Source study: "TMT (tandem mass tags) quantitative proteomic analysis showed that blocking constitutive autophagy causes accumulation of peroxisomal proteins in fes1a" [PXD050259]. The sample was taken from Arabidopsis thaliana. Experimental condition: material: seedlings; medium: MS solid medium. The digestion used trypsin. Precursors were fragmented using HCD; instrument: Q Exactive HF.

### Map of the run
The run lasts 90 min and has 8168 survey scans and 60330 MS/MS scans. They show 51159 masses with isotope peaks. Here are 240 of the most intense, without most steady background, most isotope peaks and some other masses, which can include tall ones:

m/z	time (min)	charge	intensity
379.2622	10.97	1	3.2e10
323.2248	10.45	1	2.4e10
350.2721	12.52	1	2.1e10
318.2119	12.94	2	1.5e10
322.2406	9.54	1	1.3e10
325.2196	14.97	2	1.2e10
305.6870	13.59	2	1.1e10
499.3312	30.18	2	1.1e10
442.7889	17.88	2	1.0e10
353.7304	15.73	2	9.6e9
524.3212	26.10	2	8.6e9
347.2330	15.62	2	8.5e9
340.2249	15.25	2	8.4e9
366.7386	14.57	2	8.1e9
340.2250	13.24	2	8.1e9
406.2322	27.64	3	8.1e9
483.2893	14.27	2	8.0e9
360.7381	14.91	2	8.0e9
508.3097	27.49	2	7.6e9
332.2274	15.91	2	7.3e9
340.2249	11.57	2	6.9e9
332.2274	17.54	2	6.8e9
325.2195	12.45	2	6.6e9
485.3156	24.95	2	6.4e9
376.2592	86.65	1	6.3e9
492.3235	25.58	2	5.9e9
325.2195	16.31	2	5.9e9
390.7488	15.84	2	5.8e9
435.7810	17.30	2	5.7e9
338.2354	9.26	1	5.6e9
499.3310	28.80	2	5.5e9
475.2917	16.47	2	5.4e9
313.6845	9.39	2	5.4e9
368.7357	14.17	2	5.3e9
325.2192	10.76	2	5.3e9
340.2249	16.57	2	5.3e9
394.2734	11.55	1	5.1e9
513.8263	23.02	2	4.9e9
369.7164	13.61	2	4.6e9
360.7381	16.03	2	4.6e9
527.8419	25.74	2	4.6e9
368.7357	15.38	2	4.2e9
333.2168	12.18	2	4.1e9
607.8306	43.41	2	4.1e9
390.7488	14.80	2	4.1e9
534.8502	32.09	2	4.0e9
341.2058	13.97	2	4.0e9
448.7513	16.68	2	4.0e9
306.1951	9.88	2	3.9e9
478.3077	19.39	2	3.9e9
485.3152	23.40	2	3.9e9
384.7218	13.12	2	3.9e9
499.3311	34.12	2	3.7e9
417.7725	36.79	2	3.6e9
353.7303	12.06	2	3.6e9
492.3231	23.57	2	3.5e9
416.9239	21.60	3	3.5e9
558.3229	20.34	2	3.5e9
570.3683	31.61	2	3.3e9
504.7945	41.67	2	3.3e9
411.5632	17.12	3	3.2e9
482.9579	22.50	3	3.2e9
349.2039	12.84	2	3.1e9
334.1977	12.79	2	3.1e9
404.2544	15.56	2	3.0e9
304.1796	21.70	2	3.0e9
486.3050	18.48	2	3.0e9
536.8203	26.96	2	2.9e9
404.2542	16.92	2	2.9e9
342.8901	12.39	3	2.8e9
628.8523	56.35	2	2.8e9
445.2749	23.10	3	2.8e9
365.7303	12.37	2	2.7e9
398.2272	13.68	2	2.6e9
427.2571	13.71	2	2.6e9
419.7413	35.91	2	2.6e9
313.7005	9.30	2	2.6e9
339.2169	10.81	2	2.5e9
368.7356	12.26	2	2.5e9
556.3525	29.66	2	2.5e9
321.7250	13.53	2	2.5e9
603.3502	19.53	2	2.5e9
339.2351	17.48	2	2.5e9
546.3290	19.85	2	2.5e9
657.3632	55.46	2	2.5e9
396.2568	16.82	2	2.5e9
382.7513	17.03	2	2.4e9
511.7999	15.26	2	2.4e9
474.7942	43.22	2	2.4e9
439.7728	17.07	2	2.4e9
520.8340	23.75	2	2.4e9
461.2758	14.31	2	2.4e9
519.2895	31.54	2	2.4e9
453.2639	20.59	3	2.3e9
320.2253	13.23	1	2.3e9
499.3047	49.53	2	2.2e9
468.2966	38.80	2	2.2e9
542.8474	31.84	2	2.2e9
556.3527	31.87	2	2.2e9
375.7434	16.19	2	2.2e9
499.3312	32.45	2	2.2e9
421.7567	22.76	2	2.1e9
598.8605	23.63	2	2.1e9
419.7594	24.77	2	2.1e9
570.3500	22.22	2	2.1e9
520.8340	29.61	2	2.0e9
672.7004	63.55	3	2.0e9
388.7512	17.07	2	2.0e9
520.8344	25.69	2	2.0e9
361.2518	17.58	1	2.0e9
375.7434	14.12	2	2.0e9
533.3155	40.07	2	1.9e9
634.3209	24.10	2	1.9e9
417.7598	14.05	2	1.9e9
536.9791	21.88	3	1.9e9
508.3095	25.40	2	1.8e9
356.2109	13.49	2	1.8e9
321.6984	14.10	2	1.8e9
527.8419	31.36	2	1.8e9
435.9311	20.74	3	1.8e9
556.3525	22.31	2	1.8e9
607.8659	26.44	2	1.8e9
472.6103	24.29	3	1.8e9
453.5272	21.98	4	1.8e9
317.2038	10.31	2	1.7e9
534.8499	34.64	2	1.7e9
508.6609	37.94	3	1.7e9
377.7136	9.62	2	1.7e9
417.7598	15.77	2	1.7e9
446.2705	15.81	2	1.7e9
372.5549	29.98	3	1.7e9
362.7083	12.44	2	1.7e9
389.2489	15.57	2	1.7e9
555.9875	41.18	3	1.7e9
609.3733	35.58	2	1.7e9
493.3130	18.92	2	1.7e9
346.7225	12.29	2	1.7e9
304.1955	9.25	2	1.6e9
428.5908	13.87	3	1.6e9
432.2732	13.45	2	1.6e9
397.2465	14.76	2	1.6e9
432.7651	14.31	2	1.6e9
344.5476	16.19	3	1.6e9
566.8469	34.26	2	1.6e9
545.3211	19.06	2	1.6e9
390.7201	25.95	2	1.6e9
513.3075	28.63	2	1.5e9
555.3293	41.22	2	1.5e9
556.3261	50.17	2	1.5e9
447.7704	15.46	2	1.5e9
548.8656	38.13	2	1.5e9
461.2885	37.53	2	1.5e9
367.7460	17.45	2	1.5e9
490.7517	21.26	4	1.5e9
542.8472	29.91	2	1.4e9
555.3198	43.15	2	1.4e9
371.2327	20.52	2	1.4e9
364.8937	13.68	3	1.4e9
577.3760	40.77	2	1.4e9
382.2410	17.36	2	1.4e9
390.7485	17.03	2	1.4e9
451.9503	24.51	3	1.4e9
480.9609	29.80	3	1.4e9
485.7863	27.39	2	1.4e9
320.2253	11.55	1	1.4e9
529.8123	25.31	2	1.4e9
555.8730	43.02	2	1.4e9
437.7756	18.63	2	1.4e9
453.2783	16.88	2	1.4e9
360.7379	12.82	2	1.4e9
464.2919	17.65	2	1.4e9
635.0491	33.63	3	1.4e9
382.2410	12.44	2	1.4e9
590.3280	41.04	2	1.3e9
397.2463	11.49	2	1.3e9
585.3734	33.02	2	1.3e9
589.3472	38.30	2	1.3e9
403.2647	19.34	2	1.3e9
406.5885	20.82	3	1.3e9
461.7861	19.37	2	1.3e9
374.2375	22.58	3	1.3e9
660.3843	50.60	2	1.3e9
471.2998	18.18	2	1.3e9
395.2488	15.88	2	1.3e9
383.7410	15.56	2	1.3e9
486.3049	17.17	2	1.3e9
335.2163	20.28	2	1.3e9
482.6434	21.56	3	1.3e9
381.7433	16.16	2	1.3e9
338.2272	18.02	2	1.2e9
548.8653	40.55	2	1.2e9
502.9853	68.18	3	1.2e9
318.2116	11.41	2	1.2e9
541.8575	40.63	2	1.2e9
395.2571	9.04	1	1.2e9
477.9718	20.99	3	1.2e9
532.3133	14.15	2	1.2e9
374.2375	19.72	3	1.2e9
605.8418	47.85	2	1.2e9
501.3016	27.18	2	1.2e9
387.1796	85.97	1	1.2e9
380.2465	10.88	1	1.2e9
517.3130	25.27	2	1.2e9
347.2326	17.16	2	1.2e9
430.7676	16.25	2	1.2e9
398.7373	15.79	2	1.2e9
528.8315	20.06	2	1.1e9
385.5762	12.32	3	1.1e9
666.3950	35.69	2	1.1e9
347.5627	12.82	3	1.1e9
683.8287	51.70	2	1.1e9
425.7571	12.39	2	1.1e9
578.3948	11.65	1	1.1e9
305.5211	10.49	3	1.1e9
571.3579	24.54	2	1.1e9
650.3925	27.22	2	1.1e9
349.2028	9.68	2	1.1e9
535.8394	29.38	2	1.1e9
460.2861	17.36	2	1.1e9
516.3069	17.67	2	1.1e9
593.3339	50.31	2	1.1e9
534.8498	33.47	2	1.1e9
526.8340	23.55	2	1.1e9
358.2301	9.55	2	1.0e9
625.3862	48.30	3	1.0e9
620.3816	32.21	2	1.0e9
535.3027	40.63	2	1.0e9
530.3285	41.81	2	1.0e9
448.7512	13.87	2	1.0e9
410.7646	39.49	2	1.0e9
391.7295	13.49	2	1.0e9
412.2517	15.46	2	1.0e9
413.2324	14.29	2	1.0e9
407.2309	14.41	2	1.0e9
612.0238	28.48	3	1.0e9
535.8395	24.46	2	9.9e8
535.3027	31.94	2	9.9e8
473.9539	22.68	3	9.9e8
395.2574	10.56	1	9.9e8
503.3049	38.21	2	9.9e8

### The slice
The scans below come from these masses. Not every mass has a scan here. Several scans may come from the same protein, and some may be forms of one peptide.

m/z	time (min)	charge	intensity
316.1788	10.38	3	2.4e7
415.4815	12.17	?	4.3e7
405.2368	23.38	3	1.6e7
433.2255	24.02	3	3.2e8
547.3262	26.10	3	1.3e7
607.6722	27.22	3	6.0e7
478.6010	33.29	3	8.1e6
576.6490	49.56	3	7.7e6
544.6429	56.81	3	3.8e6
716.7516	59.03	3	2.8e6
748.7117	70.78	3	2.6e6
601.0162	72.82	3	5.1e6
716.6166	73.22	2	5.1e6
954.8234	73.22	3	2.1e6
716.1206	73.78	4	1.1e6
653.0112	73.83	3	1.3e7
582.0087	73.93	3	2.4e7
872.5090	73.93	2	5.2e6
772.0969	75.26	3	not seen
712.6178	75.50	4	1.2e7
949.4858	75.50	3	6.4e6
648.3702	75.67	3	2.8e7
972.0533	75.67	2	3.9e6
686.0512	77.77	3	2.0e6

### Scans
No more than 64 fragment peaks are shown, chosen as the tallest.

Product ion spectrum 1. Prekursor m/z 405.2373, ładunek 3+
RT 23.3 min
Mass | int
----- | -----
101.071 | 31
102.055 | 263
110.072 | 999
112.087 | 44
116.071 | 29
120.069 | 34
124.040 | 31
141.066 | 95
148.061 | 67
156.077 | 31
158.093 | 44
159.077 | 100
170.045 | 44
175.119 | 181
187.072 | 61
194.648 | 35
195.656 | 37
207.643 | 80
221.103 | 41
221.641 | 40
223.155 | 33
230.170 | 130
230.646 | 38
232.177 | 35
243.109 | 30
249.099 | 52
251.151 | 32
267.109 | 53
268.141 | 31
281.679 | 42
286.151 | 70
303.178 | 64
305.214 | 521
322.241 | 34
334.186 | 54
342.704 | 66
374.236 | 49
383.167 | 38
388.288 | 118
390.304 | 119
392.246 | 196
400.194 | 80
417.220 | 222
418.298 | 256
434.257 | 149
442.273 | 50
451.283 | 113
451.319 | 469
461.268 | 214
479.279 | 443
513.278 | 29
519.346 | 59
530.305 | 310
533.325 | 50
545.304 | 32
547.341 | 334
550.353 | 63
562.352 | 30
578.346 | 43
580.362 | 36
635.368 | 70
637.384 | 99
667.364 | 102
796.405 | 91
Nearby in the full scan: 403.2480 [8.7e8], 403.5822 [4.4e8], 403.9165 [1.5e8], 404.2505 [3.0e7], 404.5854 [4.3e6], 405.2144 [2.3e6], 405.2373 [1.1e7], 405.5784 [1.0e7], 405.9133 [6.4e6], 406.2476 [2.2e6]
Match: (tmtpro)-IEHLNQR
Probability correct: 99%
Marked peaks:
* 110.072 = immonium H
* 305.214 = tag ion
* 547.341 = b(2)
* 530.305 = y(4)
* 102.055 = immonium E
* 418.298 = b(1)
* 417.220 = y(3)
* 175.119 = y(1)
* 390.304 = a(1)
* 667.364 = y(5)
* 796.405 = y(6)
* 400.194 = y(3)-NH3
* 286.151 = y(2)-NH3
* 342.704 = b(3)++
* 303.178 = y(2)
* 519.346 = a(2)
* 334.186 = y(5)++
* 267.109 = int. EH
* 249.099 = int. EH-H2O
* 112.087 = immonium R-NH3
* 158.093 = y(1)-NH3
* 223.155 = int. HL-CO
* 251.151 = int. HL
* 101.071 = immonium Q
* 243.109 = int. NQ
* 513.278 = y(4)-NH3

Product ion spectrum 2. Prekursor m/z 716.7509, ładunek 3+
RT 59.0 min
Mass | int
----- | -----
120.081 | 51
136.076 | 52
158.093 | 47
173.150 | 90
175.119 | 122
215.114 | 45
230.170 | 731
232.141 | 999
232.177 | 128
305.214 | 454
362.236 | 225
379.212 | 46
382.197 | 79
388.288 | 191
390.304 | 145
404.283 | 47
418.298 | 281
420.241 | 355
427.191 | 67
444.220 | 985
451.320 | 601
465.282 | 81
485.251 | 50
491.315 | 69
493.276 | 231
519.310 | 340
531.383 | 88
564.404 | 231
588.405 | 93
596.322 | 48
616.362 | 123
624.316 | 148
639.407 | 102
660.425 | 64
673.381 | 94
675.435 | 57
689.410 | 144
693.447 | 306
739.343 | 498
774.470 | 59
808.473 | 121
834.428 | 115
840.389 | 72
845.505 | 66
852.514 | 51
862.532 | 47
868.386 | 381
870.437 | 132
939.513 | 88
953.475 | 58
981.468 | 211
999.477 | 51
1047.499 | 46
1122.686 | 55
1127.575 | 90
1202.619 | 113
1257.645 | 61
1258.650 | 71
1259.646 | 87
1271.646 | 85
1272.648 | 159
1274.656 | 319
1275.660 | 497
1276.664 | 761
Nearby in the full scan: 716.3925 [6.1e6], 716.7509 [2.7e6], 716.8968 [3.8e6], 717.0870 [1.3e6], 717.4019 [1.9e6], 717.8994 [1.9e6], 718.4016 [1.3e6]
Match: (tmtpro)-ILENAK(tmtpro)PLTDPDGR via the M+1 peak
Probability correct: 99%
Marked peaks:
* 232.141 = y(2)
* 444.220 = y(4)
* 305.214 = tag ion
* 418.298 = b(1)
* 390.304 = a(1)
* 870.437 = y(8)
* 175.119 = y(1)
* 639.407 = b(6)++
* 531.383 = b(2)
* 427.191 = y(4)-NH3
* 845.505 = b(5)
* 660.425 = b(3)
* 774.470 = b(4)
* 852.514 = b(10)++
* 158.093 = y(1)-NH3
* 215.114 = y(2)-NH3

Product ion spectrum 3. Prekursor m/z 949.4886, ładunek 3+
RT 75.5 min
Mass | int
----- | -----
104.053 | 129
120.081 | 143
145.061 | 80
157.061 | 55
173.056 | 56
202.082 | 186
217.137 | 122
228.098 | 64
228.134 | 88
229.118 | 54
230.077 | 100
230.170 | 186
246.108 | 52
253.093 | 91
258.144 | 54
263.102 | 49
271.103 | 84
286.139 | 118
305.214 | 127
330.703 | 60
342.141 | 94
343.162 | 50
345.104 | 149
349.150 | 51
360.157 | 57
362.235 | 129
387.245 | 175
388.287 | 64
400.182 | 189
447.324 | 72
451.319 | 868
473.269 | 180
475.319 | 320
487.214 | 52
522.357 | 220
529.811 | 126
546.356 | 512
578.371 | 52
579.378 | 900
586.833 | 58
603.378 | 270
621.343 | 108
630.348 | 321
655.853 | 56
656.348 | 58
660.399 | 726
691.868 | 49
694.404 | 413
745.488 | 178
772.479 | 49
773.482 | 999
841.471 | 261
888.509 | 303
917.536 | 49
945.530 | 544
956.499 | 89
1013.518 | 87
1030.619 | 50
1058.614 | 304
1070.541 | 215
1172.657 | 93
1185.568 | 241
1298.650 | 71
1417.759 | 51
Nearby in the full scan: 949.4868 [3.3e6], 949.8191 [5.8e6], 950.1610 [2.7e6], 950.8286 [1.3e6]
Match: (tmtpro)-GLAGGLN(deam)GLNSSAMIDGGDFDGAK(tmtpro)
Probability correct: 99%
Marked peaks:
* 773.482 = b(6)
* 579.378 = y(3)
* 451.319 = y(1)
* 660.399 = b(5)
* 945.530 = b(8)
* 546.356 = b(3)
* 694.404 = y(4)
* 475.319 = b(2)
* 1058.614 = b(9)
* 888.509 = b(7)
* 603.378 = b(4)
* 841.471 = y(5)
* 1185.568 = y(9)
* 522.357 = y(2)
* 1070.541 = y(8)
* 400.182 = int. N(deam)GLN
* 202.082 = int. NS
* 745.488 = a(6)
* 345.104 = int. DGGD
* 120.081 = immonium F
* 362.235 = b(1)
* 104.053 = immonium M
* 305.214 = tag ion
* 286.139 = int. GLN(deam)
* 230.077 = int. DGG
* 1172.657 = b(10)
* 956.499 = y(6)
* 228.134 = int. LN
* 1013.518 = y(7)
* 145.061 = int. N(deam)G-CO
* 447.324 = a(2)
* 1298.650 = y(10)
* 228.098 = int. SSA-H2O
* 360.157 = int. MID
* 173.056 = int. N(deam)G
* 229.118 = int. LN(deam)
* 246.108 = int. SSA
* 1417.759 = b(13)
* 1030.619 = a(9)
* 343.162 = int. GGLN(deam)
* 263.102 = int. DF
* 917.536 = a(8)

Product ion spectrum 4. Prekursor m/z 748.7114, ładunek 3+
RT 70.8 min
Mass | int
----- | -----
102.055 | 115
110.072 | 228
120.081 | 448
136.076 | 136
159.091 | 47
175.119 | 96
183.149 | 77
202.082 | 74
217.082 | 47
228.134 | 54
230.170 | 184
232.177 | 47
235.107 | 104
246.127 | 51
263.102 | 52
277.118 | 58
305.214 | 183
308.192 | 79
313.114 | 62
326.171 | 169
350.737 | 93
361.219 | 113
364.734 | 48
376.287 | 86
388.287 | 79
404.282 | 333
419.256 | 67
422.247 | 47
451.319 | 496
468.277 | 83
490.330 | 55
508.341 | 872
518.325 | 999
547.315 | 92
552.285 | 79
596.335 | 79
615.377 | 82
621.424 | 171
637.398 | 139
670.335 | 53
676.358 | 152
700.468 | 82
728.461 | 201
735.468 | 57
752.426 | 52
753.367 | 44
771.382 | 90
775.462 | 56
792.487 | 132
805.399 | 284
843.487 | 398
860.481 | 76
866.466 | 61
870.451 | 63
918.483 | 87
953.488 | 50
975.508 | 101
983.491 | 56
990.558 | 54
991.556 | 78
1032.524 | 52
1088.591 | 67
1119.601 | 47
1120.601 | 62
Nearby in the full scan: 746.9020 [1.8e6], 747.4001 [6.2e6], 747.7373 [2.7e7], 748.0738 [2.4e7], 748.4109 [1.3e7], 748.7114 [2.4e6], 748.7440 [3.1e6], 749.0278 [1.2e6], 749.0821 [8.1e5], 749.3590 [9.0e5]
Match: (tmtpro)-DSYTVM(ox)HLDLASLDSVR via the M+2 peak
Probability correct: 75%
Marked peaks:
* 110.072 = immonium H
* 305.214 = tag ion
* 676.358 = y(6)
* 136.076 = immonium Y
* 361.219 = y(3)
* 975.508 = y(9)
* 175.119 = y(1)
* 771.382 = b(4)
* 860.481 = y(8)
* 1088.591 = y(10)
* 870.451 = b(5)
* 670.335 = b(3)
* 953.488 = b(6)-CH4SO
* 753.367 = b(4)-H2O

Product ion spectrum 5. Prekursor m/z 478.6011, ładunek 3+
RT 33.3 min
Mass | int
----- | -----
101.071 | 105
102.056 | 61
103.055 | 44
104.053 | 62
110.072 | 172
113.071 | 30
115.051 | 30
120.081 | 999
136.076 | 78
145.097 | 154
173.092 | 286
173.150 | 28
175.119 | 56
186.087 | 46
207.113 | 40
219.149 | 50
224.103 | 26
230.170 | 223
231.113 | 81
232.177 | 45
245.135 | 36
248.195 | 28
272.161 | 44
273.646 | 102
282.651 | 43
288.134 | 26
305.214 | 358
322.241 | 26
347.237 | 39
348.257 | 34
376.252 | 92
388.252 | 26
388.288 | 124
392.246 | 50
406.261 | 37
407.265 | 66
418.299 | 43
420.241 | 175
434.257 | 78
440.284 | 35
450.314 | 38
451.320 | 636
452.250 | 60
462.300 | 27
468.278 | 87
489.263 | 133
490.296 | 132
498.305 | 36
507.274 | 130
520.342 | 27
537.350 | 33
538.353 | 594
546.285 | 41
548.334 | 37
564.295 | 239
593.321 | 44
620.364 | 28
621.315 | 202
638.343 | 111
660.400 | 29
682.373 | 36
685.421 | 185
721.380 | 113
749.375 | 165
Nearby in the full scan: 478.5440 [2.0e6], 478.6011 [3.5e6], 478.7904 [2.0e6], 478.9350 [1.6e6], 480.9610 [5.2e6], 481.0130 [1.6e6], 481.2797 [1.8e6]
Match: (tmtpro)-DSGGQFSK(tmtpro)
Probability correct: 99%
Marked peaks:
* 120.081 = immonium F
* 451.320 = y(1)
* 538.353 = y(2)
* 305.214 = tag ion
* 564.295 = b(3)
* 621.315 = b(4)
* 685.421 = y(3)
* 420.241 = b(1)
* 749.375 = b(5)
* 489.263 = b(2)-H2O
* 507.274 = b(2)
* 721.380 = a(5)
* 101.071 = immonium Q
* 392.246 = a(1)
* 186.087 = int. GQ
* 593.321 = a(4)
* 546.285 = b(3)-H2O
* 115.051 = int. GG
* 520.342 = y(2)-H2O

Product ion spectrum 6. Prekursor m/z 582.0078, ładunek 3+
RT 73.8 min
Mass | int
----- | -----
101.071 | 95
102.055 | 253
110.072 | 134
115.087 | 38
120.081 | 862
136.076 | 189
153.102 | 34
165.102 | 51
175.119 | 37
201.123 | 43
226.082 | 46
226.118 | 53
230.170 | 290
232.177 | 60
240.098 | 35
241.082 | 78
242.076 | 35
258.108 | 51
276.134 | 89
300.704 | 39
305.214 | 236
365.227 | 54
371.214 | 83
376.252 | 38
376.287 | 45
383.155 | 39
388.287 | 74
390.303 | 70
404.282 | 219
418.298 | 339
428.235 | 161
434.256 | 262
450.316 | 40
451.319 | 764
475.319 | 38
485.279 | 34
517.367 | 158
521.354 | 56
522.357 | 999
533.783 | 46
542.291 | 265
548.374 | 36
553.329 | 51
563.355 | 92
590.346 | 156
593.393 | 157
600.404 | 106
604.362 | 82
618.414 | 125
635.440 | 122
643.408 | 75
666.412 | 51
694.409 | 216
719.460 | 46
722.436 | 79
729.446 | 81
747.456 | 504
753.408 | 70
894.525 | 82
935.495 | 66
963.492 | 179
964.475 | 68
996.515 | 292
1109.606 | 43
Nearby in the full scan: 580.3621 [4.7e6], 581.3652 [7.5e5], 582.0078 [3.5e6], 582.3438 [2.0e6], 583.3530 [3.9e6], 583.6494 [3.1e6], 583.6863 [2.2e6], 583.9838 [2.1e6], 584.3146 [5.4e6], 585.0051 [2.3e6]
Match: (tmtpro)-VLTEFQEAAK(tmtpro)
Probability correct: 99%
Marked peaks:
* 522.357 = y(2)
* 120.081 = immonium F
* 451.319 = y(1)
* 747.456 = b(4)
* 102.055 = immonium E
* 305.214 = tag ion
* 404.282 = b(1)
* 517.367 = b(2)
* 593.393 = y(3)
* 618.414 = b(3)
* 600.404 = b(3)-H2O
* 101.071 = immonium Q
* 276.134 = int. FQ
* 894.525 = b(5)
* 729.446 = b(4)-H2O
* 722.436 = y(4)
* 258.108 = int. QE
* 719.460 = a(4)
* 376.287 = a(1)
* 240.098 = int. QE-H2O

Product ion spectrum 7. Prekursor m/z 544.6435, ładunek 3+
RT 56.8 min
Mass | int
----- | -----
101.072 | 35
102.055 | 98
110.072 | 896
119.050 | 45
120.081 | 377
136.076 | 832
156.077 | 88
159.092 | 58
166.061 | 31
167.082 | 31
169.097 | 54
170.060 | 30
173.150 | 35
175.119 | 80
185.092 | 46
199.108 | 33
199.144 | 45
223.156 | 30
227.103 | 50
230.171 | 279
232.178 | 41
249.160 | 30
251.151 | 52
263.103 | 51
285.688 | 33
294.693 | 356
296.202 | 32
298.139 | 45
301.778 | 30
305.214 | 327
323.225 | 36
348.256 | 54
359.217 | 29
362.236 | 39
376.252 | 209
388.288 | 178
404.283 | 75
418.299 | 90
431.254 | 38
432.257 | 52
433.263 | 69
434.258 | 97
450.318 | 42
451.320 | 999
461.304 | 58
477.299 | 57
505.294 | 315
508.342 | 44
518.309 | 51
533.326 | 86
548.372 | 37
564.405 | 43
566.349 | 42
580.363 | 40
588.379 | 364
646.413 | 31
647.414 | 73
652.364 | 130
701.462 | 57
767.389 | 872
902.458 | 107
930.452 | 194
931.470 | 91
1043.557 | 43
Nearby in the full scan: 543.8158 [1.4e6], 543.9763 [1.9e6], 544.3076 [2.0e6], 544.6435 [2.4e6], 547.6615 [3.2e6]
Match: (tmtpro)-AEFDYLHK(tmtpro) via the M+1 peak
Probability correct: 99%
Marked peaks:
* 451.320 = y(1)
* 110.072 = immonium H
* 767.389 = b(4)
* 136.076 = immonium Y
* 120.081 = immonium F
* 588.379 = y(2)
* 294.693 = y(2)++
* 305.214 = tag ion
* 505.294 = b(2)
* 376.252 = b(1)
* 930.452 = b(5)
* 652.364 = b(3)
* 902.458 = a(5)
* 102.055 = immonium E
* 701.462 = y(3)
* 477.299 = a(2)
* 348.256 = a(1)
* 251.151 = int. LH
* 263.103 = int. FD
* 223.156 = int. LH-CO

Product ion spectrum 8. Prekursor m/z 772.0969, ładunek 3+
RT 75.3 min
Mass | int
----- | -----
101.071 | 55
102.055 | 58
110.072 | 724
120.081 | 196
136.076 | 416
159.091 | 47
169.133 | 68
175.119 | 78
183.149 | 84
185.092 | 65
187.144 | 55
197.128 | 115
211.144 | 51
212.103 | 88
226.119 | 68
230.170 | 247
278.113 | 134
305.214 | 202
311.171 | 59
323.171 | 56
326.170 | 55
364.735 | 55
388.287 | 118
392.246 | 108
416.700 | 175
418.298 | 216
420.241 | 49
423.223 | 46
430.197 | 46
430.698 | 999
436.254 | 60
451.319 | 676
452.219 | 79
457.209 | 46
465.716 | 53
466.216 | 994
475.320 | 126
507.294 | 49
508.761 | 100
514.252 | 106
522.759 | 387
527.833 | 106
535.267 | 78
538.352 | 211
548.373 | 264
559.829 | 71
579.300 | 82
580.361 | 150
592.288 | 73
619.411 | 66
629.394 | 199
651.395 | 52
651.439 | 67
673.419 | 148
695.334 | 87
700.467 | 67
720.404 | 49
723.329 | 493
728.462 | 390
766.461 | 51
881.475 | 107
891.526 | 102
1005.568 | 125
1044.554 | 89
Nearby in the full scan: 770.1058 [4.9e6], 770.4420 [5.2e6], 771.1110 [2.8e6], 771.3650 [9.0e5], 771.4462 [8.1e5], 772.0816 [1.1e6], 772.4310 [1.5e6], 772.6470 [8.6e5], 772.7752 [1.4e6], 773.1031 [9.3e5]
Match: (tmtpro)-IGPGVYNLTTLDDAEK(tmtpro)
Probability correct: 99%
Marked peaks:
* 451.319 = y(1)
* 136.076 = immonium Y
* 728.462 = b(5)
* 418.298 = b(1)
* 305.214 = tag ion
* 629.394 = b(4)
* 580.361 = y(2)
* 475.320 = b(2)
* 1005.568 = b(7)
* 891.526 = b(6)
* 212.103 = int. GPG
* 700.467 = a(5)
* 311.171 = int. GPGV
* 102.055 = immonium E
* 651.395 = y(3)

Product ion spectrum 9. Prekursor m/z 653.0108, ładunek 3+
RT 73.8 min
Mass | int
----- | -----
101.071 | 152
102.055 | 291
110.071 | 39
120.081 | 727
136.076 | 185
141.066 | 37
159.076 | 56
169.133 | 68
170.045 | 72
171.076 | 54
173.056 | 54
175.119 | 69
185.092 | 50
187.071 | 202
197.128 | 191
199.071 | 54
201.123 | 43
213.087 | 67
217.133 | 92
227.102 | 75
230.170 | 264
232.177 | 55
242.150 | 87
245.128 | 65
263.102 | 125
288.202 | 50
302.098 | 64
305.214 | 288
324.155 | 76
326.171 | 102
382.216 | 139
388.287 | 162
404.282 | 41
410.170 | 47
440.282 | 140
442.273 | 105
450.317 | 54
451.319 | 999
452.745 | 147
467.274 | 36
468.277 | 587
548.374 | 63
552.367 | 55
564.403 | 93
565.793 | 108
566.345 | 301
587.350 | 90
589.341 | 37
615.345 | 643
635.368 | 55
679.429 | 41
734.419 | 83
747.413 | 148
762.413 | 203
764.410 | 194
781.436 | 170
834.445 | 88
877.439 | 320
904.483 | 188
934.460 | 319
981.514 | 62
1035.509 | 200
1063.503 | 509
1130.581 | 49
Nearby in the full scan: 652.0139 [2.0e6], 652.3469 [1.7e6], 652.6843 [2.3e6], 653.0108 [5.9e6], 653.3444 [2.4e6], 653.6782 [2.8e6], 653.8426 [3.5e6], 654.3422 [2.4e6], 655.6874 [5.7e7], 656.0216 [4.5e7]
Match: (tmtpro)-YFFDGEIQSDK(tmtpro)
Probability correct: 99%
Marked peaks:
* 451.319 = y(1)
* 120.081 = immonium F
* 615.345 = b(2)
* 468.277 = b(1)
* 1063.503 = b(6)
* 877.439 = b(4)
* 934.460 = b(5)
* 566.345 = y(2)
* 102.055 = immonium E
* 305.214 = tag ion
* 762.413 = b(3)
* 187.071 = int. GE
* 1035.509 = a(6)
* 764.410 = y(4)-NH3
* 136.076 = immonium Y
* 781.436 = y(4)
* 101.071 = immonium Q
* 440.282 = a(1)
* 382.216 = y(4)-H2O++
* 263.102 = int. FD
* 587.350 = a(2)
* 242.150 = int. IQ
* 734.419 = a(3)
* 302.098 = int. DGE
* 159.076 = int. GE-CO
* 635.368 = y(3)-H2O
* 173.056 = int. DG
* 410.170 = int. FFD

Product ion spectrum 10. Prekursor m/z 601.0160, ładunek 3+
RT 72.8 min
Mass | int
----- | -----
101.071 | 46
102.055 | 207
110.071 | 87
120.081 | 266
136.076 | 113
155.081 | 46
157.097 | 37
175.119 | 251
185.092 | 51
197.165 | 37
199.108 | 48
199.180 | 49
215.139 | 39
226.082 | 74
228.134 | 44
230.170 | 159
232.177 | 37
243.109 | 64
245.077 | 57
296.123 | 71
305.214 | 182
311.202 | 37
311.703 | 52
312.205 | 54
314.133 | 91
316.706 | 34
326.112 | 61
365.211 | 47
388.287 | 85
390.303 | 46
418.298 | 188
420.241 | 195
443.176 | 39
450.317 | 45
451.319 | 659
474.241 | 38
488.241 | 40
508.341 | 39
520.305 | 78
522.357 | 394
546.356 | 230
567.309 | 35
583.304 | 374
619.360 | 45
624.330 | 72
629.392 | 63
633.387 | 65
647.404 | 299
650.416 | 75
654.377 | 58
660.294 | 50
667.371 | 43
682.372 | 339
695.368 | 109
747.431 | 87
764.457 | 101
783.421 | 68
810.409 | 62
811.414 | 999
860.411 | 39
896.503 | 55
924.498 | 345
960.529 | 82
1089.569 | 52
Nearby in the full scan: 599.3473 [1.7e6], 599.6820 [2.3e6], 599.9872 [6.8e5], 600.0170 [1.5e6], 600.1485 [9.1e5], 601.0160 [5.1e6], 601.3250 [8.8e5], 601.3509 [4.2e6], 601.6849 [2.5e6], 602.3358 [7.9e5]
Match: (tmtpro)-DYVELINQAK(tmtpro)
Probability correct: 99%
Marked peaks:
* 811.414 = b(4)
* 451.319 = y(1)
* 522.357 = y(2)
* 583.304 = b(2)
* 924.498 = b(5)
* 682.372 = b(3)
* 102.055 = immonium E
* 420.241 = b(1)
* 305.214 = tag ion
* 136.076 = immonium Y
* 764.457 = y(4)
* 747.431 = y(4)-NH3
* 650.416 = y(3)
* 783.421 = a(4)
* 633.387 = y(3)-NH3
* 243.109 = int. NQ
* 654.377 = a(3)
* 896.503 = a(5)
* 101.071 = immonium Q
* 228.134 = int. IN

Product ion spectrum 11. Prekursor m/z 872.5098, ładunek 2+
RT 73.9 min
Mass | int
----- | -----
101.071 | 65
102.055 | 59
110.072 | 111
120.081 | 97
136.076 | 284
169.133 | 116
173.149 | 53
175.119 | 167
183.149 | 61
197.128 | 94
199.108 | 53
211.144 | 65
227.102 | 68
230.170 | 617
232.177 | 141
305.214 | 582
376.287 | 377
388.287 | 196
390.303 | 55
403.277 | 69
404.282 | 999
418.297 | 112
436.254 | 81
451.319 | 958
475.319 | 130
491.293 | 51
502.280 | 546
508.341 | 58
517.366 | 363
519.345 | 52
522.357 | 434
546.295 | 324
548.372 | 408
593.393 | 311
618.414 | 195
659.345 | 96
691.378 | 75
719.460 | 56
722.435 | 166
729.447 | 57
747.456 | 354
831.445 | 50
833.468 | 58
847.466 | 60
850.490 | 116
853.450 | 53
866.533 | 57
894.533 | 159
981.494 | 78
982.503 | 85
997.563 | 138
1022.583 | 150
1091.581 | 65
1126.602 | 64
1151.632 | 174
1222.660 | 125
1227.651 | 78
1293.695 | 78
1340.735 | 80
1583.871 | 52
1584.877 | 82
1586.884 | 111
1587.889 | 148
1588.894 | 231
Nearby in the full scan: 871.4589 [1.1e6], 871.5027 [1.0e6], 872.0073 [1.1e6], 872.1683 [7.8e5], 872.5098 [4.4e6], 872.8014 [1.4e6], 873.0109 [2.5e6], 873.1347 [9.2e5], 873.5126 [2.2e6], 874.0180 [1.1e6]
Same neutral mass as scan 6, at another charge and at about the same time. Shared peaks include that scan's b(1), b(2), b(3), b(4), y(1), y(2), y(3) and y(4).
Match: (tmtpro)-VLTEFQEAAK(tmtpro)
Probability correct: 99%
Marked peaks:
* 404.282 = b(1)
* 451.319 = y(1)
* 305.214 = tag ion
* 522.357 = y(2)
* 376.287 = a(1)
* 517.366 = b(2)
* 747.456 = b(4)
* 593.393 = y(3)
* 618.414 = b(3)
* 1151.632 = b(7)
* 722.435 = y(4)
* 1022.583 = b(6)
* 997.563 = y(6)
* 1222.660 = b(8)
* 850.490 = y(5)
* 120.081 = immonium F
* 1340.735 = y(9)
* 1227.651 = y(8)
* 1293.695 = b(9)
* 101.071 = immonium Q
* 1126.602 = y(7)
* 102.055 = immonium E
* 833.468 = y(5)-NH3
* 729.447 = b(4)-H2O
* 719.460 = a(4)

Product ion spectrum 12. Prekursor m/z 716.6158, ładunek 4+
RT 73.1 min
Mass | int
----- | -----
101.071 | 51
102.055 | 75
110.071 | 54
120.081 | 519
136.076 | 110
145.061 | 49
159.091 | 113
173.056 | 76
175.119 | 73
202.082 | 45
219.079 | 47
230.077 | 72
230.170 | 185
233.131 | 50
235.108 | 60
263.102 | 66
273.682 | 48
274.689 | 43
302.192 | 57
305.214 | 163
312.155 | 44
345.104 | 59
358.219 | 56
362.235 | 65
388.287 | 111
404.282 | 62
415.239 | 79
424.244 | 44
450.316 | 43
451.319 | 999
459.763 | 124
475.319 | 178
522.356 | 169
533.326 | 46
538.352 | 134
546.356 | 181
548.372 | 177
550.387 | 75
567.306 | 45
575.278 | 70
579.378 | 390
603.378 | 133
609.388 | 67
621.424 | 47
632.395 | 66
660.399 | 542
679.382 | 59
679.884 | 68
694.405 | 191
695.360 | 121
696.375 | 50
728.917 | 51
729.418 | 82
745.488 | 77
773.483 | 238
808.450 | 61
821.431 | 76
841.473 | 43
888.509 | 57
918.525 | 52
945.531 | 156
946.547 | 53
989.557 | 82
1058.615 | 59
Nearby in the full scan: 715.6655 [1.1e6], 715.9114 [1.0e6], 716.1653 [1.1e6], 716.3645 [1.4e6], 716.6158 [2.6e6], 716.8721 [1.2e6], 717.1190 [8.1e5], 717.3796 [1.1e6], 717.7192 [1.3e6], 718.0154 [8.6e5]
Match: (tmtpro)-GLAGGLN(deam)GLNSSAM(ox)IDGGDFDGAK(tmtpro) via the M+1 peak
Probability correct: 90%
Marked peaks:
* 451.319 = y(1)
* 660.399 = b(5)
* 120.081 = immonium F
* 579.378 = y(3)
* 773.483 = b(6)
* 694.405 = y(4)
* 546.356 = b(3)
* 475.319 = b(2)
* 522.356 = y(2)
* 305.214 = tag ion
* 945.531 = b(8)
* 603.378 = b(4)
* 745.488 = a(6)
* 173.056 = int. N(deam)G
* 230.077 = int. DGG
* 263.102 = int. DF
* 362.235 = b(1)
* 235.108 = int. DF-CO
* 1058.615 = b(9)
* 345.104 = int. DGGD
* 888.509 = b(7)
* 145.061 = int. N(deam)G-CO
* 219.079 = int. AM(ox)
* 202.082 = int. NS
* 841.473 = y(5)

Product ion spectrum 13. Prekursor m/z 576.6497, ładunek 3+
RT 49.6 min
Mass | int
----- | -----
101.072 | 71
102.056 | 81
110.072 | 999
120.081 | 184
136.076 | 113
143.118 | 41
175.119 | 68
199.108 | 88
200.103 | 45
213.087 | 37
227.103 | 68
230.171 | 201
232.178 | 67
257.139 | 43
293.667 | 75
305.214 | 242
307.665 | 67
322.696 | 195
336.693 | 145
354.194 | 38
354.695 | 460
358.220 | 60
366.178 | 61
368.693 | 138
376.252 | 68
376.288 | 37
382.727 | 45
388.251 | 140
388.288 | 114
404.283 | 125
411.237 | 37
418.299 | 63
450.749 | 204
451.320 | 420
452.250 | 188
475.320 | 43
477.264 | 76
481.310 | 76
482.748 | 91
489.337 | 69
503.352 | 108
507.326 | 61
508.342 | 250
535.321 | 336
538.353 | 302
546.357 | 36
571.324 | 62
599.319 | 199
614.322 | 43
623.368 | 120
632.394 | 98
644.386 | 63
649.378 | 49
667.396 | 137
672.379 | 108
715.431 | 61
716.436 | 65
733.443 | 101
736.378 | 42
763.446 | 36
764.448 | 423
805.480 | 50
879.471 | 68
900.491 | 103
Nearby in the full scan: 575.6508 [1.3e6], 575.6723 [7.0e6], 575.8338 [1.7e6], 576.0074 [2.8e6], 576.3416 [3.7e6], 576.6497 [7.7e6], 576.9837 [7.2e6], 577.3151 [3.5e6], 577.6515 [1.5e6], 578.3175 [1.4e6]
Match: (tmtpro)-M(ox)FHLDPESK(tmtpro)
Probability correct: 99%
Marked peaks:
* 110.072 = immonium H
* 764.448 = y(4)
* 451.320 = y(1)
* 535.321 = b(2)-CH4SO
* 538.353 = y(2)
* 305.214 = tag ion
* 599.319 = b(2)
* 452.250 = b(1)
* 120.081 = immonium F
* 368.693 = b(3)++
* 667.396 = y(3)
* 672.379 = b(3)-CH4SO
* 900.491 = b(5)-CH4SO
* 482.748 = b(5)++
* 199.108 = int. PE-CO
* 102.056 = immonium E
* 879.471 = y(5)
* 227.103 = int. PE
* 571.324 = a(2)
* 366.178 = int. HLD
* 382.727 = y(4)++
* 736.378 = b(3)
* 213.087 = int. DP

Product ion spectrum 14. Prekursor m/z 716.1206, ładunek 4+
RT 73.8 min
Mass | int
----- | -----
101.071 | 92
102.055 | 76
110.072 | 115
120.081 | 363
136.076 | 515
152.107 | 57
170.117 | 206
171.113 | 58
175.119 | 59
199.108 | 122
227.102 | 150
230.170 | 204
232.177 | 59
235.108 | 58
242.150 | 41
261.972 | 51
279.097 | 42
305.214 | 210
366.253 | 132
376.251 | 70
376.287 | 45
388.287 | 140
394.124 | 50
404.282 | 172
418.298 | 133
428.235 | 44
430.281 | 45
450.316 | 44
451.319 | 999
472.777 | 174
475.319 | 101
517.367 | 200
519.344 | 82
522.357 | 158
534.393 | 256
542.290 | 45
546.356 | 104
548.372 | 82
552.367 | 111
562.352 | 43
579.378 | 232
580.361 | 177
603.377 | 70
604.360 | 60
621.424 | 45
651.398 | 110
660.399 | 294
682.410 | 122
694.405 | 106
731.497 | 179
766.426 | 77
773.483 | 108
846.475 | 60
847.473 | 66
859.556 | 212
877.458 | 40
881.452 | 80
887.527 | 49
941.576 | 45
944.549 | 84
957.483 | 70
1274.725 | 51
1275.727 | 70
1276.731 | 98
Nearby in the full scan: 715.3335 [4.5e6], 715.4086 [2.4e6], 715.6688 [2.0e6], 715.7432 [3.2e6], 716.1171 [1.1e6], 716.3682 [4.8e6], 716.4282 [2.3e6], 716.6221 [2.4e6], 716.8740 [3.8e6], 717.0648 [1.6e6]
Compared with scan 3, the neutral mass is about 15.01 Da heavier. Shared peaks include scan 3's b(3), b(4), b(5), b(6), y(1), y(2), y(3) and y(4).
Match: (tmtpro)-GLAGGLNGLNSSAM(ox)IDGGDFDGAK(tmtpro)
Probability correct: 90%
Marked peaks:
* 451.319 = y(1)
* 120.081 = immonium F
* 660.399 = b(5)
* 579.378 = y(3)
* 305.214 = tag ion
* 522.357 = y(2)
* 773.483 = b(6)
* 694.405 = y(4)
* 546.356 = b(3)
* 475.319 = b(2)
* 944.549 = b(8)
* 603.377 = b(4)
* 887.527 = b(7)
* 562.352 = y(3)-NH3
* 242.150 = int. LAG

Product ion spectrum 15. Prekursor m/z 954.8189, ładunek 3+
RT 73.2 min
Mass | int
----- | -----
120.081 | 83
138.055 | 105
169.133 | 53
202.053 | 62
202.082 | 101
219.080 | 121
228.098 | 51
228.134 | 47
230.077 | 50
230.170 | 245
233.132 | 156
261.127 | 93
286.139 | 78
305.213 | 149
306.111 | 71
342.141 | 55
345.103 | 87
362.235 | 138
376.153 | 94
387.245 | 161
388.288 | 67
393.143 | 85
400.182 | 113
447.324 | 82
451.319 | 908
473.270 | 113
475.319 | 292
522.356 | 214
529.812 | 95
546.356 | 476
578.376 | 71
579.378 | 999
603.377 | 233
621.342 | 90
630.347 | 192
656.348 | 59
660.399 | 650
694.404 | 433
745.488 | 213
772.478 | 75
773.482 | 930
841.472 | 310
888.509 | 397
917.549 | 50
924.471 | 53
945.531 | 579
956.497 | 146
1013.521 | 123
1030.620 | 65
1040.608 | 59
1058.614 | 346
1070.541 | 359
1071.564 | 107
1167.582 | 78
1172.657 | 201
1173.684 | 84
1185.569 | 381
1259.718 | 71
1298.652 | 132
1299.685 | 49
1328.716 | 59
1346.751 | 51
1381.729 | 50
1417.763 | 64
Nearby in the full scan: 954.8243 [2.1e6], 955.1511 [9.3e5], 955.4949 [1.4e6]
Relative to scan 14, the neutral mass is about 0.98 Da heavier. The peaks in common include that scan's b(3), b(4), b(5), b(6), y(1), y(2), y(3) and y(4). Shifted by that mass: that scan's b(7) to 888.509, b(8) to 945.531.
Match: (tmtpro)-GLAGGLN(deam)GLNSSAM(ox)IDGGDFDGAK(tmtpro)
Probability correct: 99%
Marked peaks:
* 579.378 = y(3)
* 773.482 = b(6)
* 451.319 = y(1)
* 660.399 = b(5)
* 945.531 = b(8)
* 546.356 = b(3)
* 694.404 = y(4)
* 888.509 = b(7)
* 1185.569 = y(9)
* 1070.541 = y(8)
* 1058.614 = b(9)
* 841.472 = y(5)
* 475.319 = b(2)
* 603.377 = b(4)
* 522.356 = y(2)
* 745.488 = a(6)
* 1172.657 = b(10)
* 233.132 = int. M(ox)I-CO
* 305.213 = tag ion
* 956.497 = y(6)
* 362.235 = b(1)
* 1298.652 = y(10)
* 1013.521 = y(7)
* 219.080 = int. AM(ox)
* 400.182 = int. N(deam)GLN
* 202.082 = int. NS
* 376.153 = int. M(ox)ID
* 261.127 = int. M(ox)I
* 345.103 = int. DGGD
* 393.143 = int. SSAM(ox)
* 120.081 = immonium F
* 447.324 = a(2)
* 286.139 = int. GLN(deam)
* 306.111 = int. SAM(ox)
* 1030.620 = a(9)
* 1417.763 = b(13)
* 1328.716 = b(12)-H2O
* 1040.608 = b(9)-H2O
* 230.077 = int. DGG
* 228.134 = int. LN

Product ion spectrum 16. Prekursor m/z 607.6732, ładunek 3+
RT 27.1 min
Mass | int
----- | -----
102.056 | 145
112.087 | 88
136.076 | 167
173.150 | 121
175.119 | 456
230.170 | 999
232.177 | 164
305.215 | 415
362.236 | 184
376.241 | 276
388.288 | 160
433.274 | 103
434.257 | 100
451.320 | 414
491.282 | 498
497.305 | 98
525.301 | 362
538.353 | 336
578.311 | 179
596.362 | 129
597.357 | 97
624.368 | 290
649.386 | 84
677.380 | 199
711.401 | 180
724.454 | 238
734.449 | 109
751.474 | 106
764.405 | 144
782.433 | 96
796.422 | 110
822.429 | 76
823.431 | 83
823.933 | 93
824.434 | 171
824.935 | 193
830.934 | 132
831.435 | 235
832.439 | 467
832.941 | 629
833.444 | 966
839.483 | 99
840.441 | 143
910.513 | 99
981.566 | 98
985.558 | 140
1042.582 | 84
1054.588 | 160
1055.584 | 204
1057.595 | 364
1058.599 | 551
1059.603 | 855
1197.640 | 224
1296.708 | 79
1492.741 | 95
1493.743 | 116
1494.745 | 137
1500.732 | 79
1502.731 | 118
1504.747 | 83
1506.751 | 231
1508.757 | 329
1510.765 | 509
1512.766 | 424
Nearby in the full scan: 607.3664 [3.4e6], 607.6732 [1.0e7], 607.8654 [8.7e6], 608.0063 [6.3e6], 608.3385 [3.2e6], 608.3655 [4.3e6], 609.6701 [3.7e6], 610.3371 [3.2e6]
Match: (tmtpro)-GYVSETESGK(tmtpro)R
Probability correct: 99%
Marked peaks:
* 491.282 = y(6)++
* 175.119 = y(1)
* 305.215 = tag ion
* 525.301 = b(2)
* 624.368 = b(3)
* 376.241 = y(4)++
* 1197.640 = y(8)
* 362.236 = b(1)
* 711.401 = b(4)
* 136.076 = immonium Y
* 102.056 = immonium E
* 840.441 = b(5)
* 734.449 = y(4)-NH3
* 751.474 = y(4)
* 497.305 = a(2)
* 981.566 = y(6)
* 112.087 = immonium R-NH3
* 1296.708 = y(9)
* 822.429 = b(5)-H2O

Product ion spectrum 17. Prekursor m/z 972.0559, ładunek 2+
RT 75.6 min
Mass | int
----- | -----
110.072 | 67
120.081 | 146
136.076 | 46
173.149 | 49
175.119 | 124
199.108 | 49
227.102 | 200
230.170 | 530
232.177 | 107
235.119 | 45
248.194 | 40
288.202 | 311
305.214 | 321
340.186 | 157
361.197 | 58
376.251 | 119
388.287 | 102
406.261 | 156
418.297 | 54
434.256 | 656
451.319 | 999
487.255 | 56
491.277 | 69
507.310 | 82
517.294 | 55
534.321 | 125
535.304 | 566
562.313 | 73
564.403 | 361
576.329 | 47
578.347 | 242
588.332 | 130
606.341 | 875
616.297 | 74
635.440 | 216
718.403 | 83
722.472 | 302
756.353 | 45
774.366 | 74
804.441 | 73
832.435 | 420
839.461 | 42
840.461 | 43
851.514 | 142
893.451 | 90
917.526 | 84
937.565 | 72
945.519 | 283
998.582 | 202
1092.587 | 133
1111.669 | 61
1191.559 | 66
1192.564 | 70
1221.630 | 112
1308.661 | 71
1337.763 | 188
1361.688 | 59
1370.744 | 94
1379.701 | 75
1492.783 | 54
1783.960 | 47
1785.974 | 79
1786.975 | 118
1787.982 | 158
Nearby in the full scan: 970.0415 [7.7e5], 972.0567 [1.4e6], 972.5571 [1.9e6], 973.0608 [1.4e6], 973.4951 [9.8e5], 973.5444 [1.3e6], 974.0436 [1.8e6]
Match: (tmtpro)-ETAPEIFESAIK(tmtpro)
Probability correct: 99%
Marked peaks:
* 451.319 = y(1)
* 606.341 = b(3)
* 434.256 = b(1)
* 535.304 = b(2)
* 832.435 = b(5)
* 564.403 = y(2)
* 305.214 = tag ion
* 722.472 = y(4)
* 945.519 = b(6)
* 578.347 = a(3)
* 635.440 = y(3)
* 998.582 = y(6)
* 227.102 = int. PE
* 1337.763 = y(9)
* 340.186 = int. PEI
* 406.261 = a(1)
* 120.081 = immonium F
* 851.514 = y(5)
* 1092.587 = b(7)
* 588.332 = b(3)-H2O
* 1221.630 = b(8)
* 917.526 = a(6)
* 507.310 = a(2)
* 1379.701 = b(10)
* 616.297 = int. PEIFE
* 804.441 = a(5)
* 1308.661 = b(9)
* 491.277 = y(6)-NH3++
* 1111.669 = y(7)
* 1361.688 = b(10)-H2O
* 487.255 = int. PEIF
* 517.294 = b(2)-H2O
* 1492.783 = b(11)
* 199.108 = int. PE-CO

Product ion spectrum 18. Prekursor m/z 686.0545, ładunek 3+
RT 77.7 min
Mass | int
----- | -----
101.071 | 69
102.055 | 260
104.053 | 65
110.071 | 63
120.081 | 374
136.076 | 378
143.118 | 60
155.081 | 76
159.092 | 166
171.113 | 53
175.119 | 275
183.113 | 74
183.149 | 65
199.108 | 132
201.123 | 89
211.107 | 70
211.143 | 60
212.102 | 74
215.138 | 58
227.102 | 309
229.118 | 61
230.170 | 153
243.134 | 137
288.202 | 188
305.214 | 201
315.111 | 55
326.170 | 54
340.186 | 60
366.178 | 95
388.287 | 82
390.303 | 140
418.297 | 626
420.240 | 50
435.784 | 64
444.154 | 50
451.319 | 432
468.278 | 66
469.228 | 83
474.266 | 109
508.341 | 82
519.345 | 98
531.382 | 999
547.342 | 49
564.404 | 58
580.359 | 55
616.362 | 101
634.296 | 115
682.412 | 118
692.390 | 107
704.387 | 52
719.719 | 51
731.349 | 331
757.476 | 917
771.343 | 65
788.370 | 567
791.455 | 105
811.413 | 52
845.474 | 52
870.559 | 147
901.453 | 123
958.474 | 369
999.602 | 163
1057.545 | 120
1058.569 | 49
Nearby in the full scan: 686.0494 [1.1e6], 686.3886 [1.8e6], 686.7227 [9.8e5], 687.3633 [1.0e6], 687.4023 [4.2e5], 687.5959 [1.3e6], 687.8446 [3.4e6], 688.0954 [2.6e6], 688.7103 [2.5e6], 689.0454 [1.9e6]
Match: (tmtpro)-IIPEIEVGLGPC(cam)GELR
Probability correct: 99%
Marked peaks:
* 531.382 = b(2)
* 757.476 = b(4)
* 418.297 = b(1)
* 788.370 = y(7)
* 958.474 = y(9)
* 731.349 = y(6)
* 227.102 = int. PE
* 175.119 = y(1)
* 102.055 = immonium E
* 305.214 = tag ion
* 288.202 = y(2)
* 999.602 = b(6)
* 870.559 = b(5)
* 390.303 = a(1)
* 243.134 = int. EI
* 199.108 = int. PE-CO
* 901.453 = y(8)
* 1057.545 = y(10)
* 634.296 = y(5)
* 474.266 = y(4)
* 366.178 = y(6)++
* 201.123 = int. EV-CO
* 469.228 = int. PEIE
* 155.081 = int. GP
* 211.107 = int. EV-H2O
* 771.343 = y(7)-NH3
* 183.149 = int. IP-CO
* 229.118 = int. EV
* 143.118 = int. GL-CO
* 340.186 = int. IPE
* 211.143 = int. IP
* 215.138 = int. EI-CO
* 315.111 = int. GPC(cam)
* 171.113 = int. GL
* 811.413 = y(15)-NH3++
* 444.154 = int. PC(cam)GE

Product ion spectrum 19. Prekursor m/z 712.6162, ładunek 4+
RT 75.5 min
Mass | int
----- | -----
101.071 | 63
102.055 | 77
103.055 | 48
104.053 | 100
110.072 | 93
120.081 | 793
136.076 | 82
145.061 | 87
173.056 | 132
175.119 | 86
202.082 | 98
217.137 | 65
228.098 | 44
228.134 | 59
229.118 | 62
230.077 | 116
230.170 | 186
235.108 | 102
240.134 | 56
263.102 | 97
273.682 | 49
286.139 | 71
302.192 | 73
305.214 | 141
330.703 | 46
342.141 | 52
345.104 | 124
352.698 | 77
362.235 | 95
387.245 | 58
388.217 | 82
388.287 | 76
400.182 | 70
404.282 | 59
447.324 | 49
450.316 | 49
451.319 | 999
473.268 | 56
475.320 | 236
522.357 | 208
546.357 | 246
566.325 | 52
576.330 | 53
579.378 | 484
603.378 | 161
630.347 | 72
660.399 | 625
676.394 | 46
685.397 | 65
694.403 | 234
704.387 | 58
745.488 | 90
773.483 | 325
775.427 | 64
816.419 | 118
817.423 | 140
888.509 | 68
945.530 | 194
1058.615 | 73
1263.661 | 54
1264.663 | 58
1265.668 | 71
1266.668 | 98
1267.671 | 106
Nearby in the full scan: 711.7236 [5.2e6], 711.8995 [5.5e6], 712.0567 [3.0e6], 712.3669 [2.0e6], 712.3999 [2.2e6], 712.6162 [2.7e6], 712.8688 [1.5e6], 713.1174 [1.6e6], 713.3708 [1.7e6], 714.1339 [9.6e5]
Match: (tmtpro)-GLAGGLN(deam)GLNSSAMIDGGDFDGAK(tmtpro) via the M+1 peak
Probability correct: 90%
Marked peaks:
* 451.319 = y(1)
* 120.081 = immonium F
* 660.399 = b(5)
* 579.378 = y(3)
* 773.483 = b(6)
* 546.357 = b(3)
* 475.320 = b(2)
* 694.403 = y(4)
* 522.357 = y(2)
* 945.530 = b(8)
* 603.378 = b(4)
* 305.214 = tag ion
* 173.056 = int. N(deam)G
* 345.104 = int. DGGD
* 230.077 = int. DGG
* 235.108 = int. DF-CO
* 104.053 = immonium M
* 202.082 = int. NS
* 263.102 = int. DF
* 362.235 = b(1)
* 745.488 = a(6)
* 145.061 = int. N(deam)G-CO
* 1058.615 = b(9)
* 286.139 = int. GLN(deam)
* 400.182 = int. N(deam)GLN
* 888.509 = b(7)
* 229.118 = int. LN(deam)
* 228.134 = int. LN
* 447.324 = a(2)
* 676.394 = y(4)-H2O

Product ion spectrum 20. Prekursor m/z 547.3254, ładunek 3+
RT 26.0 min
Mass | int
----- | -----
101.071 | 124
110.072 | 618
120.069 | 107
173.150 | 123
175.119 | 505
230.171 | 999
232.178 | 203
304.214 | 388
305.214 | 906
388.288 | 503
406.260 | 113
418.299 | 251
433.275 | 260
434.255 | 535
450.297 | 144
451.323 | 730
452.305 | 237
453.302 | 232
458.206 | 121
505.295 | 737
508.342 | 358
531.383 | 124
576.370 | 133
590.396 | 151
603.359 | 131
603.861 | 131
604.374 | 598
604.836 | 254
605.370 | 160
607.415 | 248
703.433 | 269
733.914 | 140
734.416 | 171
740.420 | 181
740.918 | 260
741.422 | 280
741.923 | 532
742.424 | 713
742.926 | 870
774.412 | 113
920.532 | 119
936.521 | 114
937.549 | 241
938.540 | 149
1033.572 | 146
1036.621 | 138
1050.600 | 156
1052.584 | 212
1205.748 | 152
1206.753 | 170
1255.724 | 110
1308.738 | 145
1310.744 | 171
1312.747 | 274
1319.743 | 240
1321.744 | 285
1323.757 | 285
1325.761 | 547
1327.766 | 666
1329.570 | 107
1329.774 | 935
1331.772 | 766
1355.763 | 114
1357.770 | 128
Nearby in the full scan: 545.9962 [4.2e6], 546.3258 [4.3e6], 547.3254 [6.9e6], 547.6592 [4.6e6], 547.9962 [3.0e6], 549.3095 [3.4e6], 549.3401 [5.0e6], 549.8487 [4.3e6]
Match: (tmtpro)-EAVVNTDRK(tmtpro)
Probability correct: 99%
Marked peaks:
* 305.214 = tag ion
* 505.295 = b(2)
* 451.323 = y(1)
* 604.374 = b(3)
* 434.255 = b(1)
* 304.214 = y(2)++
* 703.433 = b(4)
* 607.415 = y(2)
* 937.549 = y(5)
* 590.396 = y(2)-NH3
* 1036.621 = y(6)
* 576.370 = a(3)
* 603.861 = y(8)++
* 406.260 = a(1)

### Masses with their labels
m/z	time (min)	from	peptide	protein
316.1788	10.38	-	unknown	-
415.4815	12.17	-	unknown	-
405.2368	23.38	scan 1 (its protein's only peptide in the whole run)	(tmtpro)-IEHLNQR	Endoplasmic reticulum transmembrane protein (A0A384KI16) (rests on one peptide)
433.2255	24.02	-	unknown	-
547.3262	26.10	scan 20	(tmtpro)-EAVVNTDRK(tmtpro)	hypothetical protein (A0A178UIU7)
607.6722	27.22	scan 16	(tmtpro)-GYVSETESGK(tmtpro)R	PORB
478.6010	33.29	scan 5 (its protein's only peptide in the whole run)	(tmtpro)-DSGGQFSK(tmtpro)	MEFG1 (or a close relative) (rests on one peptide)
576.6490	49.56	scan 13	(tmtpro)-M(ox)FHLDPESK(tmtpro)	PDIL1-4
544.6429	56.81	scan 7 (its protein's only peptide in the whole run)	(tmtpro)-AEFDYLHK(tmtpro) via the M+1 peak	MEFG1 (or a close relative) (rests on one peptide)
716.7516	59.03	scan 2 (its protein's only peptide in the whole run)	(tmtpro)-ILENAK(tmtpro)PLTDPDGR via the M+1 peak	BAM2 (rests on one peptide)
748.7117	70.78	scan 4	(tmtpro)-DSYTVM(ox)HLDLASLDSVR via the M+2 peak (uncertain)	PORB (or a close relative), if the peptide is right
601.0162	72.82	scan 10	(tmtpro)-DYVELINQAK(tmtpro)	hypothetical protein (A0A178UIU7)
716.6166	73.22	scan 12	(tmtpro)-GLAGGLN(deam)GLNSSAM(ox)IDGGDFDGAK(tmtpro) via the M+1 peak	PORB
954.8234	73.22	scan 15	(tmtpro)-GLAGGLN(deam)GLNSSAM(ox)IDGGDFDGAK(tmtpro)	PORB
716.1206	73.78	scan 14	(tmtpro)-GLAGGLNGLNSSAM(ox)IDGGDFDGAK(tmtpro)	PORB
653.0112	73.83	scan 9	(tmtpro)-YFFDGEIQSDK(tmtpro)	PDIL1-4
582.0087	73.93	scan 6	(tmtpro)-VLTEFQEAAK(tmtpro)	PDIL1-4
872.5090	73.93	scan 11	(tmtpro)-VLTEFQEAAK(tmtpro)	PDIL1-4
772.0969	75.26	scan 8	(tmtpro)-IGPGVYNLTTLDDAEK(tmtpro)	PDIL1-4
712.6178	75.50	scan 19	(tmtpro)-GLAGGLN(deam)GLNSSAMIDGGDFDGAK(tmtpro) via the M+1 peak	PORB
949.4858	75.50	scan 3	(tmtpro)-GLAGGLN(deam)GLNSSAMIDGGDFDGAK(tmtpro)	PORB
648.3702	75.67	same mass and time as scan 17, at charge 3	(tmtpro)-ETAPEIFESAIK(tmtpro)	PDIL1-4
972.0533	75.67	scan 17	(tmtpro)-ETAPEIFESAIK(tmtpro)	PDIL1-4
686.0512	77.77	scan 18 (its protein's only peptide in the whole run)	(tmtpro)-IIPEIEVGLGPC(cam)GELR	BAM2 (rests on one peptide)

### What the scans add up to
- Scans 2 and 18: 2 peptides of Beta-amylase 2, chloroplastic (BAM2, O65258). These scans cover residues 256-271 and 479-492 of its 542 residues.
- Scans 3, 12, 14, 15, 16 and 19: 2 peptides of Protochlorophyllide reductase B, chloroplastic (PORB, P21218). These scans cover residues 251-274 and 337-347 of its 401 residues. Scan 4 may belong here too.
- Scans 5 and 7: 2 peptides of Elongation factor G-1, mitochondrial (MEFG1, Q9C641). These scans cover residues 473-480 and 545-552 of its 754 residues. Each could also come from a close relative.
- Scans 6, 8, 9, 11, 13 and 17: 5 peptides of Protein disulfide isomerase-like 1-4 (PDIL1-4, Q9FF55). These scans cover residues 207-222, 269-277, 321-332, 347-356 and 403-413 of its 597 residues.
- Scans 10 and 20: 2 peptides of hypothetical protein (At5g48790, A0A178UIU7). These scans cover residues 70-79 and 215-223 of its 316 residues.